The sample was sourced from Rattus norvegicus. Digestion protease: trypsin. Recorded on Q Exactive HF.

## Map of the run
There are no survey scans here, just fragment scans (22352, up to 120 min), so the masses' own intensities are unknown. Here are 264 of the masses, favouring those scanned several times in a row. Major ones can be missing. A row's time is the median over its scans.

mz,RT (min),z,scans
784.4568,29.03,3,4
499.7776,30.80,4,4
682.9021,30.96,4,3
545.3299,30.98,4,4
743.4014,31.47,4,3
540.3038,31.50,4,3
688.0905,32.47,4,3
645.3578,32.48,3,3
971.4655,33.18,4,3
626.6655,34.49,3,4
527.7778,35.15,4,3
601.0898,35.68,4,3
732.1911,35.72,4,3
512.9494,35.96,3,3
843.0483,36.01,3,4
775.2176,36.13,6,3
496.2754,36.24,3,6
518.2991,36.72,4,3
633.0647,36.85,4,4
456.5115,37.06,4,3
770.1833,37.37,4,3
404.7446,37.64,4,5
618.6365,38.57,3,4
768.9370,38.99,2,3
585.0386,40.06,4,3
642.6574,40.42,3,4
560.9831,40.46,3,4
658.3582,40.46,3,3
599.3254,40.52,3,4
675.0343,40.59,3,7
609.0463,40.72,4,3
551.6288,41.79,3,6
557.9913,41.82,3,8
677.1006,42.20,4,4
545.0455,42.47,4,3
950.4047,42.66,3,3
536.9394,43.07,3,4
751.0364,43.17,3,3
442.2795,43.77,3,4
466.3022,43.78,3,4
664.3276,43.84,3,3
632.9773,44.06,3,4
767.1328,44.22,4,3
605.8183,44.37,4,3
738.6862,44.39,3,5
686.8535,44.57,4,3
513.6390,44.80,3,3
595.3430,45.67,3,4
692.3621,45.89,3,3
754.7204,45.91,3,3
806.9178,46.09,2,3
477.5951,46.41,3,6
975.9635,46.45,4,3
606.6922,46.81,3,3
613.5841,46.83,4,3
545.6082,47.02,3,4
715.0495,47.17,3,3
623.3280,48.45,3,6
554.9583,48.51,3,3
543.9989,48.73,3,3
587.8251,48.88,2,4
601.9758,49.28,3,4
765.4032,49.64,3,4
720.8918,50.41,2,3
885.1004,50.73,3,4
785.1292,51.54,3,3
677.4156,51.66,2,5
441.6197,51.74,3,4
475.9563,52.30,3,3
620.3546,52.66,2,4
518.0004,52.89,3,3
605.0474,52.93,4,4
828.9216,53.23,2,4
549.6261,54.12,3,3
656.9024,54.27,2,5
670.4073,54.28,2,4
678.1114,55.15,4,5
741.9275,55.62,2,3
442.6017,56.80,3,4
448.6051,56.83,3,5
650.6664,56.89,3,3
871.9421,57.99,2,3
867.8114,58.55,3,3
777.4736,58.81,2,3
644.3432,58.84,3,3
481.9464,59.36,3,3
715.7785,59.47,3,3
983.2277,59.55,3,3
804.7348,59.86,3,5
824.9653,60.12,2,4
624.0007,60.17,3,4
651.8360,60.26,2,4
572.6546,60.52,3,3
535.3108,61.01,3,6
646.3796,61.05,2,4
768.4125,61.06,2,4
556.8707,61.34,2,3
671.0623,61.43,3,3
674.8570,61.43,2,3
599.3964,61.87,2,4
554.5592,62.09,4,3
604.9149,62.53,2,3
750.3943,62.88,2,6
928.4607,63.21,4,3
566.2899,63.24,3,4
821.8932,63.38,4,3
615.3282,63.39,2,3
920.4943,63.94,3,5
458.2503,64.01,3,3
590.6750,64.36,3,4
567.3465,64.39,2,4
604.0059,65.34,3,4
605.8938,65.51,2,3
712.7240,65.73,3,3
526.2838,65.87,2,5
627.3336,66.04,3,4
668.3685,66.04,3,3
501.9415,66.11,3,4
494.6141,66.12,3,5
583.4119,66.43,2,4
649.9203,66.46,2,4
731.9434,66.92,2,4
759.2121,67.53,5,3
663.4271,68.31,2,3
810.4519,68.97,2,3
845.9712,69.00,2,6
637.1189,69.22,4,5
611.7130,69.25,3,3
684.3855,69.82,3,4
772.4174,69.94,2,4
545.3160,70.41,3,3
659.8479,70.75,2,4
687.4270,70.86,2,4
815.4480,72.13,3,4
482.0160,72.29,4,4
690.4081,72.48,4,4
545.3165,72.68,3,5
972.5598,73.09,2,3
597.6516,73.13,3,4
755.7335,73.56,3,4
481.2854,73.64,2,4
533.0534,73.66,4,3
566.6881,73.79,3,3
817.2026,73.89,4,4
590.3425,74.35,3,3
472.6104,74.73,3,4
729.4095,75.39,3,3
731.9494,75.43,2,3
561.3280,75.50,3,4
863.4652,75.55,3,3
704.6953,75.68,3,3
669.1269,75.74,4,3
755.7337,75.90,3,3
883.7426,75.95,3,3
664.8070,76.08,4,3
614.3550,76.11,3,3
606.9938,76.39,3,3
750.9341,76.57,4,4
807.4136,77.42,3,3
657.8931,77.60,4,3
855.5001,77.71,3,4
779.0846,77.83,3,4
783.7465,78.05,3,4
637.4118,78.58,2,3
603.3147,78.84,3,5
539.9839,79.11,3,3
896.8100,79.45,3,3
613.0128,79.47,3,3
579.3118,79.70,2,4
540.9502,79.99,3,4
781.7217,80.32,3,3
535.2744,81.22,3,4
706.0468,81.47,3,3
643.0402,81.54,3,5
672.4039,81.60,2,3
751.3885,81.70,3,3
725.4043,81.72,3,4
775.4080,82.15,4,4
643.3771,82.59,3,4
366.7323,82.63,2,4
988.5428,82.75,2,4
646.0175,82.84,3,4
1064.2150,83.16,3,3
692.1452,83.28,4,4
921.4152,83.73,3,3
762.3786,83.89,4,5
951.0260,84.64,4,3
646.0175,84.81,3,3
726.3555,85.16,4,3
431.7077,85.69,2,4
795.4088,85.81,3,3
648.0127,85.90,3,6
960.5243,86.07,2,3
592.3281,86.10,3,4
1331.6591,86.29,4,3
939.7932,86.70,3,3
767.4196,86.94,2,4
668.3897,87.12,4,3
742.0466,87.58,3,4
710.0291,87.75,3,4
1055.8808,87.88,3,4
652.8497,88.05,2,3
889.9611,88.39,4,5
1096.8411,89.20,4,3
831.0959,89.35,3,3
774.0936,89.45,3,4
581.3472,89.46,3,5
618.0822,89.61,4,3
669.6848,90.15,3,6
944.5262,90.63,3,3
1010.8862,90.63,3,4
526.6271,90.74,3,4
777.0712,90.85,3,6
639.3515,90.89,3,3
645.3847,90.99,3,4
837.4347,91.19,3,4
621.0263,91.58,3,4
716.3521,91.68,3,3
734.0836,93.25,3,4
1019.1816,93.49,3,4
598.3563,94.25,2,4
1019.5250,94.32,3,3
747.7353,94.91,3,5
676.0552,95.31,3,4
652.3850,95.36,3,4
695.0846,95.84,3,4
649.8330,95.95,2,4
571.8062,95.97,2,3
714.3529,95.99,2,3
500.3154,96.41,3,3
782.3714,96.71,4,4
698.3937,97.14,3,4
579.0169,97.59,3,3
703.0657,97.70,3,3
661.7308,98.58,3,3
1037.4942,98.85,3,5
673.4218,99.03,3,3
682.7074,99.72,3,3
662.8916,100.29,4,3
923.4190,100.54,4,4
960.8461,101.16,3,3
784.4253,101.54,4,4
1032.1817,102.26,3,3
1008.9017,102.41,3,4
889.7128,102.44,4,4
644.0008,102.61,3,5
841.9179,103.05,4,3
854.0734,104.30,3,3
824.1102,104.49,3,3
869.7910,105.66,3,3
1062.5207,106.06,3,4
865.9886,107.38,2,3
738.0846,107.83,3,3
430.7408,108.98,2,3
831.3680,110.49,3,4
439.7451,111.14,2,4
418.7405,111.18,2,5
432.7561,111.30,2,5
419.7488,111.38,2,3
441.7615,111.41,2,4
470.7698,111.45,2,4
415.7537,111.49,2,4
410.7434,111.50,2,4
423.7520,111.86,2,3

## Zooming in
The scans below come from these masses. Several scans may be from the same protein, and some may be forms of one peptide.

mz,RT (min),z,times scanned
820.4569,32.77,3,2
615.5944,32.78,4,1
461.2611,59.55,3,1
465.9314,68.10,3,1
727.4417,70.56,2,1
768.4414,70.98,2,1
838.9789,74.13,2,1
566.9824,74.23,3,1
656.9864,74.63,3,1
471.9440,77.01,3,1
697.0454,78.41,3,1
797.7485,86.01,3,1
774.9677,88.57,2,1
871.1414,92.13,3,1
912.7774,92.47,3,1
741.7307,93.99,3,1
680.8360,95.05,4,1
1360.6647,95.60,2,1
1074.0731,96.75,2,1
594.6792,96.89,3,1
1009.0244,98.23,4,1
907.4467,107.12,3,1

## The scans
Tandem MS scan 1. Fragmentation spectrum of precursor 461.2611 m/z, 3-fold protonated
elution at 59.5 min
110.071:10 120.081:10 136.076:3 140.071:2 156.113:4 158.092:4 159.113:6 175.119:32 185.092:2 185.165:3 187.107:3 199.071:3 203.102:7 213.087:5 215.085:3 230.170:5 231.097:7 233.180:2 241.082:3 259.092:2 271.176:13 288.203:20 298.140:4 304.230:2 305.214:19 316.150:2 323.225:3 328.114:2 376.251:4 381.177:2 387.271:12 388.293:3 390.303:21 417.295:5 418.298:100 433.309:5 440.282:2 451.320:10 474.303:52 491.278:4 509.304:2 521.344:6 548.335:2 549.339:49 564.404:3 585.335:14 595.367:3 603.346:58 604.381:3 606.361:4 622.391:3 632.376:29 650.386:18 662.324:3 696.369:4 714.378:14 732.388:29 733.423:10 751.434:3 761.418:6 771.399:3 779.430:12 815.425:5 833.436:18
Possible peptides: {"[+304.2071]-LMTEESVIR": 0.99}
Interpreted peaks: 158.092: y(1)-NH3, 159.113: internal SV-CO, 175.119: y(1), 187.107: internal SV, 203.102: internal TE-CO, 213.087: internal TE-H2O, 231.097: internal TE, 241.082: internal EE-H2O, 259.092: internal EE, 271.176: y(2)-NH3, 288.203: y(2), 298.140: internal ESV-H2O, 305.214: whole tag, 316.150: internal ESV, 387.271: y(3), 390.303: a(1), 418.298: b(1), 474.303: y(4), 521.344: a(2), 549.339: b(2), 585.335: y(5)-H2O, 603.346: y(5), 622.391: a(3), 632.376: b(3)-H2O, 650.386: b(3), 714.378: y(6)-H2O, 732.388: y(6), 751.434: a(4), 761.418: b(4)-H2O, 779.430: b(4), 815.425: y(7)-H2O, 833.436: y(7)

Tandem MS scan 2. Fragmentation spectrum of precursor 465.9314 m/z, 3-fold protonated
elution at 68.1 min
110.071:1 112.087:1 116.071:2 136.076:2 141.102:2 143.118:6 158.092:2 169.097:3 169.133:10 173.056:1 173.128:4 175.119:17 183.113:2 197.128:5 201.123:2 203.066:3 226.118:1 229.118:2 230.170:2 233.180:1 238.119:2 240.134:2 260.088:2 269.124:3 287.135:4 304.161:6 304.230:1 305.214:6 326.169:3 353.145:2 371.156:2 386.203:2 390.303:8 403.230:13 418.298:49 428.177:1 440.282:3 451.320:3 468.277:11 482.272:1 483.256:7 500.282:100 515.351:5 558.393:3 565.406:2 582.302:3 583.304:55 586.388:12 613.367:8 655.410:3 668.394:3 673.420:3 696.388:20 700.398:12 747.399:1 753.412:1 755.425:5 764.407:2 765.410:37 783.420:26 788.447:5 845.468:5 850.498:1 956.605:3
Possible peptides: {"[+304.2071]-YDLSLPVER": 0.99}
Interpreted peaks: 112.087: Imm-R-NH3, 136.076: Imm-Y, 158.092: y(1)-NH3, 169.133: internal PV-CO, 173.128: internal LS-CO, 175.119: y(1), 183.113: internal LS-H2O, 197.128: internal PV, 201.123: internal LS, 229.118: internal DL, 287.135: y(2)-NH3, 304.161: y(2), 305.214: whole tag, 326.169: internal PVE, 386.203: y(3)-NH3, 403.230: y(3), 440.282: a(1), 468.277: b(1), 482.272: y(4)-H2O, 483.256: y(4)-NH3, 500.282: y(4), 583.304: b(2), 613.367: y(5), 668.394: a(3), 696.388: b(3), 700.398: y(6), 755.425: a(4), 765.410: b(4)-H2O, 783.420: b(4)

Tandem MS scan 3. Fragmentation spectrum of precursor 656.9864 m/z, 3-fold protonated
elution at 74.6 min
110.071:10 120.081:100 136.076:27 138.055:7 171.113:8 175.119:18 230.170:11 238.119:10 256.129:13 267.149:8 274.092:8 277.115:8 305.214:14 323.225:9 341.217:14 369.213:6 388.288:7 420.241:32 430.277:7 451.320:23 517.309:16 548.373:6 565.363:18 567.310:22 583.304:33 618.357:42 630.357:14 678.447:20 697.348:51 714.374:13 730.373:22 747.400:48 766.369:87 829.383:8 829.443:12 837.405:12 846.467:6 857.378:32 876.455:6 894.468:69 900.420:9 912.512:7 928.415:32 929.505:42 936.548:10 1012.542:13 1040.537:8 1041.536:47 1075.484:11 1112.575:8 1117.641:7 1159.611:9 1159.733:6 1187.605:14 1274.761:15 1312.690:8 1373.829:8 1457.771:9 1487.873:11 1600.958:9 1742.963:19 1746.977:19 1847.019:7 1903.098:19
Possible peptides: {"[+304.2071]-DYNC[+57.0215]AFFETSAALR": 0.99}
Interpreted peaks: 120.081: Imm-F, 136.076: Imm-Y, 175.119: y(1), 305.214: whole tag, 420.241: b(1), 430.277: y(4), 517.309: y(5), 583.304: b(2), 618.357: y(6), 697.348: b(3), 730.373: y(7)-NH3, 747.400: y(7), 829.383: a(4), 857.378: b(4), 876.455: y(8)-H2O, 894.468: y(8), 900.420: a(5), 928.415: b(5), 1041.536: y(9), 1075.484: b(6), 1112.575: y(10)

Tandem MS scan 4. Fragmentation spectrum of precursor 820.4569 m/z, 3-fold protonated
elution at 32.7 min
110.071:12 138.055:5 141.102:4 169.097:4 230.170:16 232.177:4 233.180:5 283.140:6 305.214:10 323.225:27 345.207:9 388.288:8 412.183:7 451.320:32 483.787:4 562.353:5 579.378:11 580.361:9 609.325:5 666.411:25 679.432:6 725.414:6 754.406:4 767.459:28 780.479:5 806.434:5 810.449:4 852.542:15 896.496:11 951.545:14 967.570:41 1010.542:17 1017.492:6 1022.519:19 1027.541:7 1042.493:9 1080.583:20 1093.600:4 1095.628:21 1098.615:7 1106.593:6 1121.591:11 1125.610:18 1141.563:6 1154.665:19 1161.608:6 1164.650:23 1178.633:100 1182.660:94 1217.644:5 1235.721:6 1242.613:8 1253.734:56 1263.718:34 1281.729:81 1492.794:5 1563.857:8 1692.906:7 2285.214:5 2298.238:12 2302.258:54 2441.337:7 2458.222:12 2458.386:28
Possible peptides: {"[+304.2071]-K[+304.2071]DDQSVPANETSQK[+304.2071]": 0.99}
Interpreted peaks: 141.102: internal PA-CO, 169.097: internal PA, 283.140: internal PAN, 305.214: whole tag, 412.183: internal PANE, 451.320: y(1), 562.353: y(2)-NH3, 579.378: y(2), 666.411: y(3), 725.414: b(8)++, 767.459: y(4), 852.542: b(2), 896.496: y(5), 967.570: b(3), 1010.542: y(6), 1095.628: b(4), 1154.665: a(5), 1161.608: y(8)-NH3, 1164.650: b(5)-H2O, 1178.633: y(8), 1182.660: b(5), 1253.734: a(6), 1263.718: b(6)-H2O, 1281.729: b(6), 1492.794: y(11), 1563.857: b(9), 1692.906: b(10)

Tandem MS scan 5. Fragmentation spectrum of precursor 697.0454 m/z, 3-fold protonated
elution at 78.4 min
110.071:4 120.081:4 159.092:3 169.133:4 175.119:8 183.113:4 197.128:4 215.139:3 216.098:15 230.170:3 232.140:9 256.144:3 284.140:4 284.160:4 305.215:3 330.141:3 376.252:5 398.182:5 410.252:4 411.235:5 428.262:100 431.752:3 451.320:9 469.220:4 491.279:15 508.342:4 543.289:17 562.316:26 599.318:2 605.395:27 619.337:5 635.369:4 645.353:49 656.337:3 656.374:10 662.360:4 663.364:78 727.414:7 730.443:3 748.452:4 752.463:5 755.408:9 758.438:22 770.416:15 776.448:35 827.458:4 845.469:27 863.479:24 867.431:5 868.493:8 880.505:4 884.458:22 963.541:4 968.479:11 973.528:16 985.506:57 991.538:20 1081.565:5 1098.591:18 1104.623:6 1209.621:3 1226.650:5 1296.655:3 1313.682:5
Possible peptides: {"[+304.2071]-ADATLSQITNNIDPVGR": 0.99}
Interpreted peaks: 169.133: internal PV-CO, 175.119: y(1), 197.128: internal PV, 215.139: internal TL, 216.098: internal SQ, 232.140: y(2), 305.215: whole tag, 330.141: internal TNN, 376.252: b(1), 410.252: y(4)-H2O, 411.235: y(4)-NH3, 428.262: y(4), 491.279: b(2), 543.289: y(5), 562.316: b(3), 635.369: a(4), 645.353: b(4)-H2O, 656.374: y(6), 663.364: b(4), 748.452: a(5), 755.408: y(14)-H2O++, 758.438: b(5)-H2O, 770.416: y(7), 776.448: b(5), 845.469: b(6)-H2O, 863.479: b(6), 867.431: y(8)-NH3, 884.458: y(8), 963.541: a(7), 968.479: y(9)-NH3, 973.528: b(7)-H2O, 985.506: y(9), 991.538: b(7), 1081.565: y(10)-NH3, 1098.591: y(10), 1104.623: b(8), 1209.621: y(11)-NH3, 1226.650: y(11), 1296.655: y(12)-NH3, 1313.682: y(12)

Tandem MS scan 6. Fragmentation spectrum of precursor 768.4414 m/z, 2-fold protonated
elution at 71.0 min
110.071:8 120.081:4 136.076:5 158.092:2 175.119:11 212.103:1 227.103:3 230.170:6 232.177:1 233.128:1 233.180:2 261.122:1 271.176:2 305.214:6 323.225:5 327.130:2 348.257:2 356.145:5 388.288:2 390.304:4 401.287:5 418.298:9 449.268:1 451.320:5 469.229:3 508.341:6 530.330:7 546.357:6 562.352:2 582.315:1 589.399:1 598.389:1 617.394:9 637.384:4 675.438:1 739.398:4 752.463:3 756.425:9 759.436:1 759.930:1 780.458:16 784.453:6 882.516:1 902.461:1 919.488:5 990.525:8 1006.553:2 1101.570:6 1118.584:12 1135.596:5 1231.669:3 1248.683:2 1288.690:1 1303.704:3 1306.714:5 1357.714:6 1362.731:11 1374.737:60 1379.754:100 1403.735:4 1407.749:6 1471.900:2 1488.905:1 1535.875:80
Possible peptides: {"[+304.2071]-LQAYPEELIR": 0.99}
Interpreted peaks: 136.076: Imm-Y, 158.092: y(1)-NH3, 175.119: y(1), 271.176: y(2)-NH3, 305.214: whole tag, 356.145: internal PEE, 390.304: a(1), 401.287: y(3), 418.298: b(1), 469.229: internal PEEL, 530.330: y(4), 546.357: b(2), 582.315: internal PEELI, 589.399: a(3), 617.394: b(3), 739.398: y(6)-NH3, 752.463: a(4), 756.425: y(6), 759.436: p-H2O++, 759.930: p-NH3++, 780.458: b(4), 902.461: y(7)-NH3, 919.488: y(7), 990.525: y(8), 1006.553: b(6), 1118.584: y(9), 1135.596: b(7), 1248.683: b(8), 1535.875: p

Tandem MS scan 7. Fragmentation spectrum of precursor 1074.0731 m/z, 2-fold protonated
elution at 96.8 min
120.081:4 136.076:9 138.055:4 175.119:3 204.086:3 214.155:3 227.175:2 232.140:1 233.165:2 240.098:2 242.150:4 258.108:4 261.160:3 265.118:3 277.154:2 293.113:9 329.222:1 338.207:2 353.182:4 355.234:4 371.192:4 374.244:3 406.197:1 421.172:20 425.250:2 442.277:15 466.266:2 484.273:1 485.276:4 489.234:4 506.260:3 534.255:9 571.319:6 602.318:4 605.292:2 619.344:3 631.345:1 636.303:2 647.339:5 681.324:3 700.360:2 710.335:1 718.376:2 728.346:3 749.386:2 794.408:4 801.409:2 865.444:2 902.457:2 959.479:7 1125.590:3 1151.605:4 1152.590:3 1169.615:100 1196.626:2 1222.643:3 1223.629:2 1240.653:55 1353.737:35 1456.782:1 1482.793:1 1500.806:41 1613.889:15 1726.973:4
Possible peptides: {"YEQLLFLAPLGTTEEPLGR": 0.99}
Interpreted peaks: 120.081: Imm-F, 136.076: Imm-Y, 175.119: y(1), 214.155: internal QL-CO, 227.175: internal LL, 232.140: y(2), 233.165: internal LF-CO, 240.098: internal EQ-H2O, 242.150: internal QL, 258.108: internal EQ, 261.160: internal LF, 265.118: a(2), 293.113: b(2), 353.182: internal EQL-H2O, 355.234: internal QLL, 371.192: internal EQL, 374.244: internal LLF, 421.172: b(3), 425.250: y(4)-NH3, 442.277: y(4), 484.273: internal EQLL, 506.260: a(4), 534.255: b(4), 571.319: y(5), 619.344: a(5), 647.339: b(5), 700.360: y(6), 794.408: b(6), 801.409: y(7), 902.457: y(8), 959.479: y(9), 1151.605: y(11)-H2O, 1152.590: y(11)-NH3, 1169.615: y(11), 1222.643: y(12)-H2O, 1223.629: y(12)-NH3, 1240.653: y(12), 1353.737: y(13), 1482.793: y(14)-H2O, 1500.806: y(14), 1613.889: y(15), 1726.973: y(16)

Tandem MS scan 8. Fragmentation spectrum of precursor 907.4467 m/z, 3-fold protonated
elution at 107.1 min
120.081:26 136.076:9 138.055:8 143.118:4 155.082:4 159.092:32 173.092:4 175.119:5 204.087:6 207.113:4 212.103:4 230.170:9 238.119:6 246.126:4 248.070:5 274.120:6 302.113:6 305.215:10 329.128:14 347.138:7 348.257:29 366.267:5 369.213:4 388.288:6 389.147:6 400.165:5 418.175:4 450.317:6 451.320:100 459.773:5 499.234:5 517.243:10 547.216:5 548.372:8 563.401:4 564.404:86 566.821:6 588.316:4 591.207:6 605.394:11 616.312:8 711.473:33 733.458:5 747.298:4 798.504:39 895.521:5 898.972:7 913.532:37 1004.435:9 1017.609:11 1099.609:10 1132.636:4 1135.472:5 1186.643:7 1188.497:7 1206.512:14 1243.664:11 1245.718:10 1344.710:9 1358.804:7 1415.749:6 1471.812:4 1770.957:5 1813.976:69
Possible peptides: {"VSC[+57.0215]LGVTDDGMAVATGSWDSFLK[+304.2071]": 0.99}
Interpreted peaks: 120.081: Imm-F, 155.082: internal AT-H2O, 159.092: Imm-W, 173.092: internal AT, 246.126: internal C[+57.0215]L-CO, 248.070: internal SC[+57.0215], 274.120: internal C[+57.0215]L, 302.113: internal WD, 305.215: whole tag, 329.128: b(3)-H2O, 347.138: b(3), 389.147: internal SWD, 418.175: internal SC[+57.0215]LG, 451.320: y(1), 499.234: b(5)-H2O, 517.243: b(5), 564.404: y(2), 588.316: a(6), 616.312: b(6), 711.473: y(3), 798.504: y(4), 895.521: y(5)-H2O, 913.532: y(5), 1004.435: b(10), 1099.609: y(6), 1135.472: b(11), 1186.643: y(7), 1188.497: b(12)-H2O, 1206.512: b(12), 1243.664: y(8), 1344.710: y(9), 1415.749: y(10)

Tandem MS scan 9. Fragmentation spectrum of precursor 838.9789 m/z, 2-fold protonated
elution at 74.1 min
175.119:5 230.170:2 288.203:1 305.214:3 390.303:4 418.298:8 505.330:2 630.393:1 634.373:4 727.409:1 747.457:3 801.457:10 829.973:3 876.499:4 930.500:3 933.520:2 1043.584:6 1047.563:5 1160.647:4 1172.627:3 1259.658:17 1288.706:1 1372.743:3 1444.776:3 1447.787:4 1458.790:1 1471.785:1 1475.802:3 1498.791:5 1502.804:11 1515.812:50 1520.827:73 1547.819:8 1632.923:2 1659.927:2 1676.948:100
Possible peptides: {"[+304.2071]-ISELEGNLQTLR": 0.99}
Interpreted peaks: 175.119: y(1), 288.203: y(2), 305.214: whole tag, 390.303: a(1), 418.298: b(1), 505.330: b(2), 630.393: y(5), 634.373: b(3), 727.409: y(6)-NH3, 747.457: b(4), 801.457: y(7), 829.973: p-H2O++, 876.499: b(5), 930.500: y(8), 933.520: b(6), 1043.584: y(9), 1047.563: b(7), 1160.647: b(8), 1172.627: y(10), 1259.658: y(11), 1288.706: b(9), 1676.948: p

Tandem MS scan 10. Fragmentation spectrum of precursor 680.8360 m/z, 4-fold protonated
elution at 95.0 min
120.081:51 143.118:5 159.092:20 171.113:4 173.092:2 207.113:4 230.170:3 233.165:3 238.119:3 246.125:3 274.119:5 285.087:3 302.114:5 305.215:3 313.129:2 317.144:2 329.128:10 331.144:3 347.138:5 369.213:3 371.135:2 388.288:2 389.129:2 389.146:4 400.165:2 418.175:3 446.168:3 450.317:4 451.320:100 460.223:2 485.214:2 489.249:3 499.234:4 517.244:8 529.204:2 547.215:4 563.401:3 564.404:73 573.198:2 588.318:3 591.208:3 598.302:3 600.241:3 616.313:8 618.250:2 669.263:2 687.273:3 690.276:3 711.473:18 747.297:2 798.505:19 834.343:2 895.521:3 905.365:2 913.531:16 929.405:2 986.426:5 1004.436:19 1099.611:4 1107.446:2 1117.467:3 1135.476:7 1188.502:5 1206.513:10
Same neutral mass as scan 8, at another charge, but 12 min earlier. The peaks in common include that scan's b(11), b(12), y(1), y(2), y(3), y(4), y(5) and y(6).
Possible peptides: {"VSC[+57.0215]LGVTDDGMAVATGSWDSFLK[+304.2071]": 0.99}
Interpreted peaks: 120.081: Imm-F, 143.118: internal LG-CO, 159.092: Imm-W, 171.113: internal LG, 173.092: internal AT, 246.125: internal C[+57.0215]L-CO, 274.119: internal C[+57.0215]L, 302.114: internal WD, 305.215: whole tag, 317.144: internal ATGS, 329.128: b(3)-H2O, 331.144: internal C[+57.0215]LG, 347.138: b(3), 371.135: internal SWD-H2O, 389.129: internal TDDG, 389.146: internal SWD, 418.175: internal SC[+57.0215]LG, 446.168: internal GSWD, 451.320: y(1), 460.223: b(4), 489.249: a(5), 499.234: b(5)-H2O, 517.244: b(5), 564.404: y(2), 588.318: a(6), 598.302: b(6)-H2O, 616.313: b(6), 711.473: y(3), 798.505: y(4), 895.521: y(5)-H2O, 913.531: y(5), 929.405: b(9)-H2O, 986.426: b(10)-H2O, 1004.436: b(10), 1099.611: y(6), 1117.467: b(11)-H2O, 1135.476: b(11), 1188.502: b(12)-H2O, 1206.513: b(12)

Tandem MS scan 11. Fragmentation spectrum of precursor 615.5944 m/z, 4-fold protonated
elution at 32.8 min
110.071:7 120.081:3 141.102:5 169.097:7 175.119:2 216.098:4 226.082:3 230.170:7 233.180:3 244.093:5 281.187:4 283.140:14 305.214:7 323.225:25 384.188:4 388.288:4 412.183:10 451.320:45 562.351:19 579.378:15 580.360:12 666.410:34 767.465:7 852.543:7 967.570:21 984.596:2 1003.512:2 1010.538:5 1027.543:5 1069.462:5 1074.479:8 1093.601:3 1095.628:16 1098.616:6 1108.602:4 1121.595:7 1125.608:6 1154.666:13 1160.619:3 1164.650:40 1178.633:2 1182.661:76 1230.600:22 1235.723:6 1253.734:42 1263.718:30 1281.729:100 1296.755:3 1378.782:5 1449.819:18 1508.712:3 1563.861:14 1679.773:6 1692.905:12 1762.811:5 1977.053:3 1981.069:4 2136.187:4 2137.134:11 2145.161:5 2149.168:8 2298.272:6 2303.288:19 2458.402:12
The same neutral mass as scan 4, in a different charge state and at about the same time. Shared peaks include that scan's b(9), b(10), y(1), y(2), y(3), y(4), y(6) and y(8).
Possible peptides: {"[+304.2071]-K[+304.2071]DDQSVPANETSQK[+304.2071]": 0.99}
Interpreted peaks: 141.102: internal PA-CO, 169.097: internal PA, 216.098: internal QS, 244.093: internal DQ, 283.140: internal PAN, 305.214: whole tag, 412.183: internal PANE, 451.320: y(1), 562.351: y(2)-NH3, 579.378: y(2), 666.410: y(3), 767.465: y(4), 852.543: b(2), 967.570: b(3), 1010.538: y(6), 1095.628: b(4), 1154.666: a(5), 1160.619: y(8)-H2O, 1164.650: b(5)-H2O, 1178.633: y(8), 1182.661: b(5), 1253.734: a(6), 1263.718: b(6)-H2O, 1281.729: b(6), 1378.782: b(7), 1449.819: b(8), 1563.861: b(9), 1692.905: b(10)

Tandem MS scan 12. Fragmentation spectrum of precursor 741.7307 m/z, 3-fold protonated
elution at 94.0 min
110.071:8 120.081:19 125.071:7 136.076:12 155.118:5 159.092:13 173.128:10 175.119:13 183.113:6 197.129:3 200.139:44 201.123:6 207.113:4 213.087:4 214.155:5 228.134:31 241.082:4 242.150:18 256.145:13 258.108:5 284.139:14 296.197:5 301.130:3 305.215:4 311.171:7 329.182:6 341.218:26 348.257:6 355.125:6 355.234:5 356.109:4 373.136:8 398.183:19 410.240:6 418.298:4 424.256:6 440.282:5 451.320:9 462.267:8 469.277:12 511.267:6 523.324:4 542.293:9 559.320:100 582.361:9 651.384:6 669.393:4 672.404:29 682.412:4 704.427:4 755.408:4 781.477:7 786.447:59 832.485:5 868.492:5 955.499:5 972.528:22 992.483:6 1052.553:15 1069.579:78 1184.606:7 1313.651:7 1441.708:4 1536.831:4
Possible peptides: {"NLIQISIQEDPWNLPSSIR": 0.99}
Interpreted peaks: 159.092: Imm-W, 173.128: internal IS-CO, 175.119: y(1), 183.113: internal IS-H2O, 200.139: a(2), 201.123: internal IS, 213.087: internal DP, 214.155: internal IQ-CO, 228.134: b(2), 242.150: internal IQ, 256.145: internal PW-CO, 258.108: internal QE, 284.139: internal PW, 301.130: internal WN, 311.171: internal QIS-H2O, 329.182: internal QIS, 341.218: b(3), 355.125: internal QED-H2O, 355.234: internal LIQ, 373.136: internal QED, 398.183: internal PWN, 462.267: y(4), 469.277: b(4), 511.267: internal PWNL, 542.293: y(5)-NH3, 559.320: y(5), 582.361: b(5), 651.384: b(6)-H2O, 669.393: b(6), 672.404: y(6), 786.447: y(7), 955.499: y(8)-NH3, 972.528: y(8), 1052.553: y(9)-NH3, 1069.579: y(9), 1184.606: y(10), 1313.651: y(11), 1441.708: y(12)

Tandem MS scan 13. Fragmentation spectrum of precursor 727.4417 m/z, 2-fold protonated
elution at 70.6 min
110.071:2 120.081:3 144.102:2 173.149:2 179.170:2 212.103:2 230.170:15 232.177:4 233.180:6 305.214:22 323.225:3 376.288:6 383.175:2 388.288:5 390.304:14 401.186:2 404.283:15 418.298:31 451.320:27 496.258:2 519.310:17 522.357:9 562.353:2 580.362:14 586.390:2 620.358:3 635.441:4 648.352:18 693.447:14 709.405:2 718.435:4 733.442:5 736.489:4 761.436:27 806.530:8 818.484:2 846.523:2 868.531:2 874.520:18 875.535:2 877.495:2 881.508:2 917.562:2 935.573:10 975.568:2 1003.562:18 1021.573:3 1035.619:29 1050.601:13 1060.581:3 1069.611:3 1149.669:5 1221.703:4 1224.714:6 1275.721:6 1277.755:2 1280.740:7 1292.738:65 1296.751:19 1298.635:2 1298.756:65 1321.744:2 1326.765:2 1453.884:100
Possible peptides: {"[+304.2071]-VDELLEK[+304.2071]": 0.99}
Interpreted peaks: 305.214: whole tag, 376.288: a(1), 404.283: b(1), 451.320: y(1), 519.310: b(2), 562.353: y(2)-H2O, 580.362: y(2), 620.358: a(3), 648.352: b(3), 693.447: y(3), 718.435: p-H2O++, 733.442: a(4), 761.436: b(4), 806.530: y(4), 846.523: a(5), 874.520: b(5), 917.562: y(5)-H2O, 935.573: y(5), 975.568: a(6), 1003.562: b(6), 1050.601: y(6), 1453.884: p

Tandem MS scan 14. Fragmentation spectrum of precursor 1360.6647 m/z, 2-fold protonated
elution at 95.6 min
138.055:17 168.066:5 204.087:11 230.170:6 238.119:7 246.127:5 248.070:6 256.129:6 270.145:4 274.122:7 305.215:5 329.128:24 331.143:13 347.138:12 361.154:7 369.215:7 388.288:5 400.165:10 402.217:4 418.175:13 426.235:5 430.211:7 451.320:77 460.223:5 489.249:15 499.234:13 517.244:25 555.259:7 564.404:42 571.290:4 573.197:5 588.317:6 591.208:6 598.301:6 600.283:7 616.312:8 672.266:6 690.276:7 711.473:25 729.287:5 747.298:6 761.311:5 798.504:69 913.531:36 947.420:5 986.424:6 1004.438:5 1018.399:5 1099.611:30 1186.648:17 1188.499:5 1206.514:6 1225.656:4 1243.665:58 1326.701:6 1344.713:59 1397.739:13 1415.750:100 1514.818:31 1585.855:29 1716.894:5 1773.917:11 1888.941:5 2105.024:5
Same neutral mass as scan 10, in a different charge state. Shared peaks include scan 10's b(10), b(12), y(1), y(2), y(3), y(4), y(5) and y(6).
Possible peptides: {"VSC[+57.0215]LGVTDDGMAVATGSWDSFLK[+304.2071]": 0.99}
Interpreted peaks: 246.127: internal C[+57.0215]L-CO, 248.070: internal SC[+57.0215], 274.122: internal C[+57.0215]L, 305.215: whole tag, 329.128: b(3)-H2O, 331.143: internal C[+57.0215]LG, 347.138: b(3), 361.154: internal SC[+57.0215]L, 418.175: internal SC[+57.0215]LG, 430.211: internal C[+57.0215]LGV, 451.320: y(1), 460.223: b(4), 489.249: a(5), 499.234: b(5)-H2O, 517.244: b(5), 564.404: y(2), 588.317: a(6), 598.301: b(6)-H2O, 616.312: b(6), 711.473: y(3), 798.504: y(4), 913.531: y(5), 947.420: b(9), 986.424: b(10)-H2O, 1004.438: b(10), 1099.611: y(6), 1186.648: y(7), 1188.499: b(12)-H2O, 1206.514: b(12), 1225.656: y(8)-H2O, 1243.665: y(8), 1326.701: y(9)-H2O, 1344.713: y(9), 1397.739: y(10)-H2O, 1415.750: y(10), 1514.818: y(11), 1585.855: y(12), 1716.894: y(13), 1773.917: y(14), 1888.941: y(15), 2105.024: y(17)

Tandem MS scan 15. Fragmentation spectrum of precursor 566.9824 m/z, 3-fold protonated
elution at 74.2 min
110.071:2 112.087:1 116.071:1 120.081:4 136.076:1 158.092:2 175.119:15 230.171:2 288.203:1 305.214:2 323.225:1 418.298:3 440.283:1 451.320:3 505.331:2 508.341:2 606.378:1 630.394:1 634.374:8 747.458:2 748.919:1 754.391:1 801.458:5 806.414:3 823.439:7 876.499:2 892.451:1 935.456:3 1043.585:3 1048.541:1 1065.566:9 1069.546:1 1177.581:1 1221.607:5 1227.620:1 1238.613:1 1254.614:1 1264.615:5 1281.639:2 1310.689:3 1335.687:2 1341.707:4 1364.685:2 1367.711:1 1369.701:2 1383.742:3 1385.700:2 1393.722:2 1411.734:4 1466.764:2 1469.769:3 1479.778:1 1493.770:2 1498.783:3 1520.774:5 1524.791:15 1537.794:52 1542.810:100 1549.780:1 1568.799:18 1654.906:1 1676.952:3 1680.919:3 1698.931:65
Compared with scan 9, the neutral mass is about 21.98 Da heavier. Recurring here: scan 9's b(1), b(2), b(3), b(4), y(1), y(2), y(5) and y(7). Shifted by that mass: scan 9's b(7) to 1069.546, b(9) to 1310.689, y(9) to 1065.566, y(11) to 1281.639.
Possible peptides: {"[+304.2071]-ISELEGNLQTLR with a sodium ion in place of a proton (+21.982 Da); the site is not settled": 0.90}
Interpreted peaks: 112.087: Imm-R-NH3, 158.092: y(1)-NH3, 175.119: y(1), 288.203: y(2), 305.214: whole tag, 418.298: b(1), 505.331: b(2), 606.378: a(3), 630.394: y(5), 634.374: b(3), 747.458: b(4), 801.458: y(7), 935.456: y(8)-NH3, 1048.541: y(9)-NH3, 1065.566: y(9), 1069.546: b(7), 1177.581: y(10)-NH3, 1264.615: y(11)-NH3, 1281.639: y(11), 1310.689: b(9), 1383.742: a(10), 1393.722: b(10)-H2O, 1411.734: b(10), 1698.931: p

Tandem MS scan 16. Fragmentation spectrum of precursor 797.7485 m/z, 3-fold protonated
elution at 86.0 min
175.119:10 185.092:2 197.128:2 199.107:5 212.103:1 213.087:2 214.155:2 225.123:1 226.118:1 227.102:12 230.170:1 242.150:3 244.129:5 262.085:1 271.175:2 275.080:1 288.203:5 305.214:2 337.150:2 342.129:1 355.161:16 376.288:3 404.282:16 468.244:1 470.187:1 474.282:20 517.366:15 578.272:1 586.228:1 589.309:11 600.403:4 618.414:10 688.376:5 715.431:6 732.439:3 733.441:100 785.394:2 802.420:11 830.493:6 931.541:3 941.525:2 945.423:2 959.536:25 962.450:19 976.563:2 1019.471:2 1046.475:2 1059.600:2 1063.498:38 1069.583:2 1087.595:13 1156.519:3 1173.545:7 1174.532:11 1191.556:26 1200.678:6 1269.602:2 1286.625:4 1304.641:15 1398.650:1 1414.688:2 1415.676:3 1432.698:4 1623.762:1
Possible peptides: {"[+304.2071]-VITDPEQLQTC[+57.0215]NVDWLR": 0.99}
Interpreted peaks: 175.119: y(1), 185.092: internal DP-CO, 199.107: internal PE-CO, 213.087: internal DP, 214.155: internal QL-CO, 227.102: internal PE, 242.150: internal QL, 262.085: internal TC[+57.0215], 271.175: y(2)-NH3, 275.080: internal C[+57.0215]N, 288.203: y(2), 305.214: whole tag, 337.150: internal PEQ-H2O, 342.129: internal DPE, 355.161: internal PEQ, 376.288: a(1), 404.282: b(1), 468.244: internal PEQL, 470.187: internal DPEQ, 474.282: y(3), 517.366: b(2), 589.309: y(4), 600.403: b(3)-H2O, 618.414: b(3), 688.376: y(5), 715.431: b(4)-H2O, 733.441: b(4), 785.394: y(6)-NH3, 802.420: y(6), 830.493: b(5), 931.541: a(6), 941.525: b(6)-H2O, 945.423: y(7)-NH3, 959.536: b(6), 962.450: y(7), 1046.475: y(8)-NH3, 1059.600: a(7), 1063.498: y(8), 1069.583: b(7)-H2O, 1087.595: b(7), 1173.545: y(9)-H2O, 1174.532: y(9)-NH3, 1191.556: y(9), 1200.678: b(8), 1286.625: y(10)-H2O, 1304.641: y(10), 1414.688: y(11)-H2O, 1415.676: y(11)-NH3, 1432.698: y(11)

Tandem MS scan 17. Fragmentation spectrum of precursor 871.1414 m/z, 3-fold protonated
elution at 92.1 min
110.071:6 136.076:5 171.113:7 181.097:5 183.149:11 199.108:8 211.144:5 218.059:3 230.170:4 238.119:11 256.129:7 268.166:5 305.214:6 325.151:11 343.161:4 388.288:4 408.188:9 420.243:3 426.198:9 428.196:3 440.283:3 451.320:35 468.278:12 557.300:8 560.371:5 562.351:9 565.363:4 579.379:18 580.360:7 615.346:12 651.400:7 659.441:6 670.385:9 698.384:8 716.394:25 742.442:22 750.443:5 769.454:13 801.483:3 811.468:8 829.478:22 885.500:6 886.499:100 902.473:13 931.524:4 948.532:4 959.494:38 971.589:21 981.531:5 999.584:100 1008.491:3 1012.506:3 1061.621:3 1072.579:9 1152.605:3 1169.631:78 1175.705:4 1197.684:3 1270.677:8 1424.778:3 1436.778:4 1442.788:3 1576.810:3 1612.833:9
Possible peptides: {"[+304.2071]-YFTLGLPTGSTPLGC[+57.0215]YQK[+304.2071]": 0.99}
Interpreted peaks: 136.076: Imm-Y, 171.113: internal LG, 181.097: internal PT-H2O, 183.149: internal LP-CO, 199.108: internal PT, 211.144: internal LP, 218.059: internal GC[+57.0215], 238.119: internal PTG-H2O, 256.129: internal PTG, 268.166: internal GLP, 305.214: whole tag, 343.161: internal PTGS, 428.196: internal PLGC[+57.0215], 440.283: a(1), 451.320: y(1), 468.278: b(1), 562.351: y(2)-NH3, 579.379: y(2), 615.346: b(2), 698.384: b(3)-H2O, 716.394: b(3), 742.442: y(3), 801.483: a(4), 811.468: b(4)-H2O, 829.478: b(4), 886.499: b(5), 902.473: y(4), 959.494: y(5), 971.589: a(6), 999.584: b(6), 1072.579: y(6), 1152.605: y(7)-NH3, 1169.631: y(7), 1197.684: b(8), 1270.677: y(8), 1424.778: b(11)-H2O, 1442.788: b(11), 1612.833: y(12)

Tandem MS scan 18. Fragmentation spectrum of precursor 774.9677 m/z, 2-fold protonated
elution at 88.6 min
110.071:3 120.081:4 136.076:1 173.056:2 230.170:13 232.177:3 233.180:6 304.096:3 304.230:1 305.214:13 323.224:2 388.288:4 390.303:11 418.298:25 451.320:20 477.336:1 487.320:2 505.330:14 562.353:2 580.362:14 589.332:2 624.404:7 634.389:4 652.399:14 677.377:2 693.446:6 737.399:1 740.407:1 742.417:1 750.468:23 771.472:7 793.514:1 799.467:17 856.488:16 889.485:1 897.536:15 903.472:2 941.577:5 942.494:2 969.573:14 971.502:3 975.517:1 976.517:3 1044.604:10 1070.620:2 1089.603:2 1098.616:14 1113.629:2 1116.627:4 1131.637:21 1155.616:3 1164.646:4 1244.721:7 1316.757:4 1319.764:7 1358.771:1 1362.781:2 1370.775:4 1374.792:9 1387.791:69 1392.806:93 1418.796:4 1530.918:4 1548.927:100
Possible peptides: {"[+304.2071]-LSFFGLEK[+304.2071]": 0.99}
Interpreted peaks: 120.081: Imm-F, 305.214: whole tag, 390.303: a(1), 418.298: b(1), 451.320: y(1), 477.336: a(2), 487.320: b(2)-H2O, 505.330: b(2), 562.353: y(2)-H2O, 580.362: y(2), 624.404: a(3), 634.389: b(3)-H2O, 652.399: b(3), 693.446: y(3), 750.468: y(4), 771.472: a(4), 799.467: b(4), 856.488: b(5), 897.536: y(5), 941.577: a(6), 969.573: b(6), 1044.604: y(6), 1070.620: a(7), 1098.616: b(7), 1113.629: y(7)-H2O, 1131.637: y(7), 1548.927: p

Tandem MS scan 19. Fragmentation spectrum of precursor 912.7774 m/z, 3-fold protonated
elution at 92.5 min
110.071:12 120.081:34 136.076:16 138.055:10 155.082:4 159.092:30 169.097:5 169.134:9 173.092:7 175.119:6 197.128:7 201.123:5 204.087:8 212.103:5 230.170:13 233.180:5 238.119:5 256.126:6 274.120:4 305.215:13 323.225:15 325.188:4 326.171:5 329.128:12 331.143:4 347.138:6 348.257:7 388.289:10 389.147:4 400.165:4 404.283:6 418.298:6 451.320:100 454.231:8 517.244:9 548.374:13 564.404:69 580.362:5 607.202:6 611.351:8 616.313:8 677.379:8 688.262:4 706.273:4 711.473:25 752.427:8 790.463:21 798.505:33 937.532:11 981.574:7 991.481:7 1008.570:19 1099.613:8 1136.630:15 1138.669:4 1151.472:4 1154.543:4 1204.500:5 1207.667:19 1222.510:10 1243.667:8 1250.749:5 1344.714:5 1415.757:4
Relative to scan 8, this peptide measures about 15.99 Da heavier. Recurring here: that scan's y(1), y(2), y(3), y(4), y(6), y(8), y(9) and y(10). Moved by the same mass: scan 8's b(11) to 1151.472, b(12) to 1222.510.
Possible peptides: {"VSC[+57.0215]LGVTDDGM[+15.9949]AVATGSWDSFLK[+304.2071]": 0.99}
Interpreted peaks: 120.081: Imm-F, 155.082: internal AT-H2O, 159.092: Imm-W, 169.097: b(2)-H2O, 173.092: internal AT, 201.123: internal VT, 274.120: internal C[+57.0215]L, 305.215: whole tag, 329.128: b(3)-H2O, 331.143: internal C[+57.0215]LG, 347.138: b(3), 389.147: internal SWD, 451.320: y(1), 517.244: b(5), 564.404: y(2), 616.313: b(6), 711.473: y(3), 798.505: y(4), 1099.613: y(6), 1151.472: b(11), 1204.500: b(12)-H2O, 1222.510: b(12), 1243.667: y(8), 1344.714: y(9), 1415.757: y(10)

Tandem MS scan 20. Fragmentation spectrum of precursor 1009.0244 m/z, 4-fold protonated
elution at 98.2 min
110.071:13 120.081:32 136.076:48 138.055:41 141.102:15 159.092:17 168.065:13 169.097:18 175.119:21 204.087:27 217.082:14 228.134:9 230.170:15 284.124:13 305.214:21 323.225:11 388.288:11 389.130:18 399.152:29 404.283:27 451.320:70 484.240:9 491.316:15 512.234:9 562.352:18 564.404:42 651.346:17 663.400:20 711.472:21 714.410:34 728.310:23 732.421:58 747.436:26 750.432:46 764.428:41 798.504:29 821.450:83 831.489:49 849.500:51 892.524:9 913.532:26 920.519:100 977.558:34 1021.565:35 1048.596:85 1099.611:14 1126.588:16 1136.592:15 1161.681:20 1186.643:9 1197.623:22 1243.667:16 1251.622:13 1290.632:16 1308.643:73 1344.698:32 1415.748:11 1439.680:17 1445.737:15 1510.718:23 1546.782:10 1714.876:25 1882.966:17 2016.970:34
Possible peptides: {"[+304.2071]-VGVLSGHDNRVSC[+57.0215]LGVTADGM[+15.9949]AVATGSWDSFLK[+304.2071] isolated at M+2": 0.85, "something else": 0.15}
Interpreted peaks: 110.071: Imm-H, 120.081: Imm-F, 159.092: Imm-W, 305.214: whole tag, 404.283: b(1), 451.320: y(1), 564.404: y(2), 711.472: y(3), 798.504: y(4), 913.532: y(5), 1099.611: y(6), 1186.643: y(7), 1243.667: y(8), 1415.748: y(10), 1714.876: y(13)-H2O

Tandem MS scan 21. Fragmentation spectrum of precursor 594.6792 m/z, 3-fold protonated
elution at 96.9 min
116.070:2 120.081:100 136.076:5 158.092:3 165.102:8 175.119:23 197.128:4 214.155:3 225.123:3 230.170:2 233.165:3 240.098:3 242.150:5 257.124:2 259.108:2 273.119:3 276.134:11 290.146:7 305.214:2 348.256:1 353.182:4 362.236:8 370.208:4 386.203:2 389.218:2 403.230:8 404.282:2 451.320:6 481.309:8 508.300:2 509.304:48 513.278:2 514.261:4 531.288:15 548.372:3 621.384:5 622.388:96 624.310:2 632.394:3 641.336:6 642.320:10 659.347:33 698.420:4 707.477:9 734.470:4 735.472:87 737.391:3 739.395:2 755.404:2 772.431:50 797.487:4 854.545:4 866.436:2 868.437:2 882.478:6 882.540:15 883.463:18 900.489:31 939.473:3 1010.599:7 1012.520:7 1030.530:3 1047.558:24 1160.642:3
Possible peptides: {"[+304.2071]-GFLLFQLQQLDR": 0.99}
Interpreted peaks: 120.081: Imm-F, 158.092: y(1)-NH3, 175.119: y(1), 214.155: internal QL-CO, 242.150: internal QL, 257.124: internal QQ, 273.119: y(2)-NH3, 276.134: internal FQ, 290.146: y(2), 305.214: whole tag, 362.236: b(1), 370.208: internal QLQ, 386.203: y(3)-NH3, 389.218: internal LFQ, 403.230: y(3), 481.309: a(2), 509.304: b(2), 513.278: y(4)-H2O, 514.261: y(4)-NH3, 531.288: y(4), 622.388: b(3), 641.336: y(5)-H2O, 642.320: y(5)-NH3, 659.347: y(5), 707.477: a(4), 735.472: b(4), 755.404: y(6)-NH3, 772.431: y(6), 854.545: a(5), 882.478: y(7)-H2O, 882.540: b(5), 883.463: y(7)-NH3, 900.489: y(7), 1010.599: b(6), 1030.530: y(8)-NH3, 1047.558: y(8), 1160.642: y(9)

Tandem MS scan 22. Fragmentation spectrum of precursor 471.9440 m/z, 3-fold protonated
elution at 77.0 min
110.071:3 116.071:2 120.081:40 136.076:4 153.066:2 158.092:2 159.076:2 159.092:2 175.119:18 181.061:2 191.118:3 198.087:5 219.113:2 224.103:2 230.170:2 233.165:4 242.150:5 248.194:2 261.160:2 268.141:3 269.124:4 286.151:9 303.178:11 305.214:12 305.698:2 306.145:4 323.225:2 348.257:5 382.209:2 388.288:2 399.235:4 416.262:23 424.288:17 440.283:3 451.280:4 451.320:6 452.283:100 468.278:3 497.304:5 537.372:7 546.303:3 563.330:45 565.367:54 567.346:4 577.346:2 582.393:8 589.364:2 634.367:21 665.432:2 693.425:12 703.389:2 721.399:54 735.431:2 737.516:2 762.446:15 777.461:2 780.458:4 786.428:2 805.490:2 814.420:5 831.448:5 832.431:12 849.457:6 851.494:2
Possible peptides: {"[+304.2071]-FLQSAFLQR": 0.99}
Interpreted peaks: 120.081: Imm-F, 158.092: y(1)-NH3, 159.076: internal SA, 175.119: y(1), 191.118: internal AF-CO, 219.113: internal AF, 233.165: internal FL-CO, 242.150: internal LQ, 261.160: internal FL, 286.151: y(2)-NH3, 303.178: y(2), 305.214: whole tag, 306.145: internal SAF, 399.235: y(3)-NH3, 416.262: y(3), 424.288: a(1), 452.283: b(1), 537.372: a(2), 546.303: y(4)-NH3, 563.330: y(4), 565.367: b(2), 634.367: y(5), 665.432: a(3), 693.425: b(3), 703.389: y(6)-H2O, 721.399: y(6), 762.446: b(4)-H2O, 780.458: b(4), 831.448: y(7)-H2O, 832.431: y(7)-NH3, 849.457: y(7), 851.494: b(5)

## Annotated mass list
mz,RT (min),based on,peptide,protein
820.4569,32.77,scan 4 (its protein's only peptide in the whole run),[+304.2071]-K[+304.2071]DDQSVPANETSQK[+304.2071],Mrps31 (rests on one peptide)
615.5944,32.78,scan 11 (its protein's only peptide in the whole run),[+304.2071]-K[+304.2071]DDQSVPANETSQK[+304.2071],Mrps31 (rests on one peptide)
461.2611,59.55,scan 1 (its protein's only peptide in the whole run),[+304.2071]-LMTEESVIR,Echdc1 (rests on one peptide)
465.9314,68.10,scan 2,[+304.2071]-YDLSLPVER,D2hgdh
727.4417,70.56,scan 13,[+304.2071]-VDELLEK[+304.2071],Nt5c3a
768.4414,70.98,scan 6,[+304.2071]-LQAYPEELIR,Cul9
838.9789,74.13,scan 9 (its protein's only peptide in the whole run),[+304.2071]-ISELEGNLQTLR,Ppp1r9b (rests on one peptide)
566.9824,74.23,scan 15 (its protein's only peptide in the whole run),[+304.2071]-ISELEGNLQTLR + a sodium ion in place of a proton (+21.982 Da) (site open),Ppp1r9b (rests on one peptide)
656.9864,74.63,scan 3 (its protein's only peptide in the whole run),[+304.2071]-DYNC[+57.0215]AFFETSAALR,Rit2 (rests on one peptide)
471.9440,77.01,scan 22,[+304.2071]-FLQSAFLQR,Prex1
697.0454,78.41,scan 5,[+304.2071]-ADATLSQITNNIDPVGR,Gnb1
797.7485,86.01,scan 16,[+304.2071]-VITDPEQLQTC[+57.0215]NVDWLR,D2hgdh
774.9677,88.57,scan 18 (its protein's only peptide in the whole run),[+304.2071]-LSFFGLEK[+304.2071],Slc39a10 (rests on one peptide)
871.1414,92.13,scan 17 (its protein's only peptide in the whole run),[+304.2071]-YFTLGLPTGSTPLGC[+57.0215]YQK[+304.2071],Gnpda1 (rests on one peptide)
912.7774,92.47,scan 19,VSC[+57.0215]LGVTDDGM[+15.9949]AVATGSWDSFLK[+304.2071],Gnb1 (or a close relative)
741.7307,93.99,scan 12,NLIQISIQEDPWNLPSSIR,Prex1
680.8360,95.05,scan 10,VSC[+57.0215]LGVTDDGMAVATGSWDSFLK[+304.2071],Gnb1 (or a close relative)
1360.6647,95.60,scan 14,VSC[+57.0215]LGVTDDGMAVATGSWDSFLK[+304.2071],Gnb1 (or a close relative)
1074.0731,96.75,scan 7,YEQLLFLAPLGTTEEPLGR,Agap2
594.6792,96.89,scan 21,[+304.2071]-GFLLFQLQQLDR,Cul9
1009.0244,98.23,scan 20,[+304.2071]-VGVLSGHDNRVSC[+57.0215]LGVTADGM[+15.9949]AVATGSWDSFLK[+304.2071] isolated at M+2,-
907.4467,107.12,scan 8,VSC[+57.0215]LGVTDDGMAVATGSWDSFLK[+304.2071],Gnb1 (or a close relative)

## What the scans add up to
- Scans 2 and 16: 2 peptides of D-2-hydroxyglutarate dehydrogenase, mitochondrial (D2hgdh, P84850). These scans cover residues 92-108 and 416-424 of its 535 residues.
- Scans 5, 8, 10, 14 and 19: 2 peptides of Guanine nucleotide-binding protein G(I)/G(S)/G(T) subunit beta-1 (Gnb1, P54311). These scans cover residues 26-42 and 315-337 of its 340 residues. 1 of the peptides could also come from a close relative.
- Scans 6 and 21: 2 peptides of Cullin-9 (Cul9, A0A0G2K652). These scans cover residues 18-27 and 1638-1649 of its 2541 residues.
- Scans 12 and 22: 2 peptides of Phosphatidylinositol 3,4,5-trisphosphate-dependent Rac exchanger 1 protein (Prex1, A0A8I6GLR6). These scans cover residues 65-73 and 1259-1277 of its 1646 residues.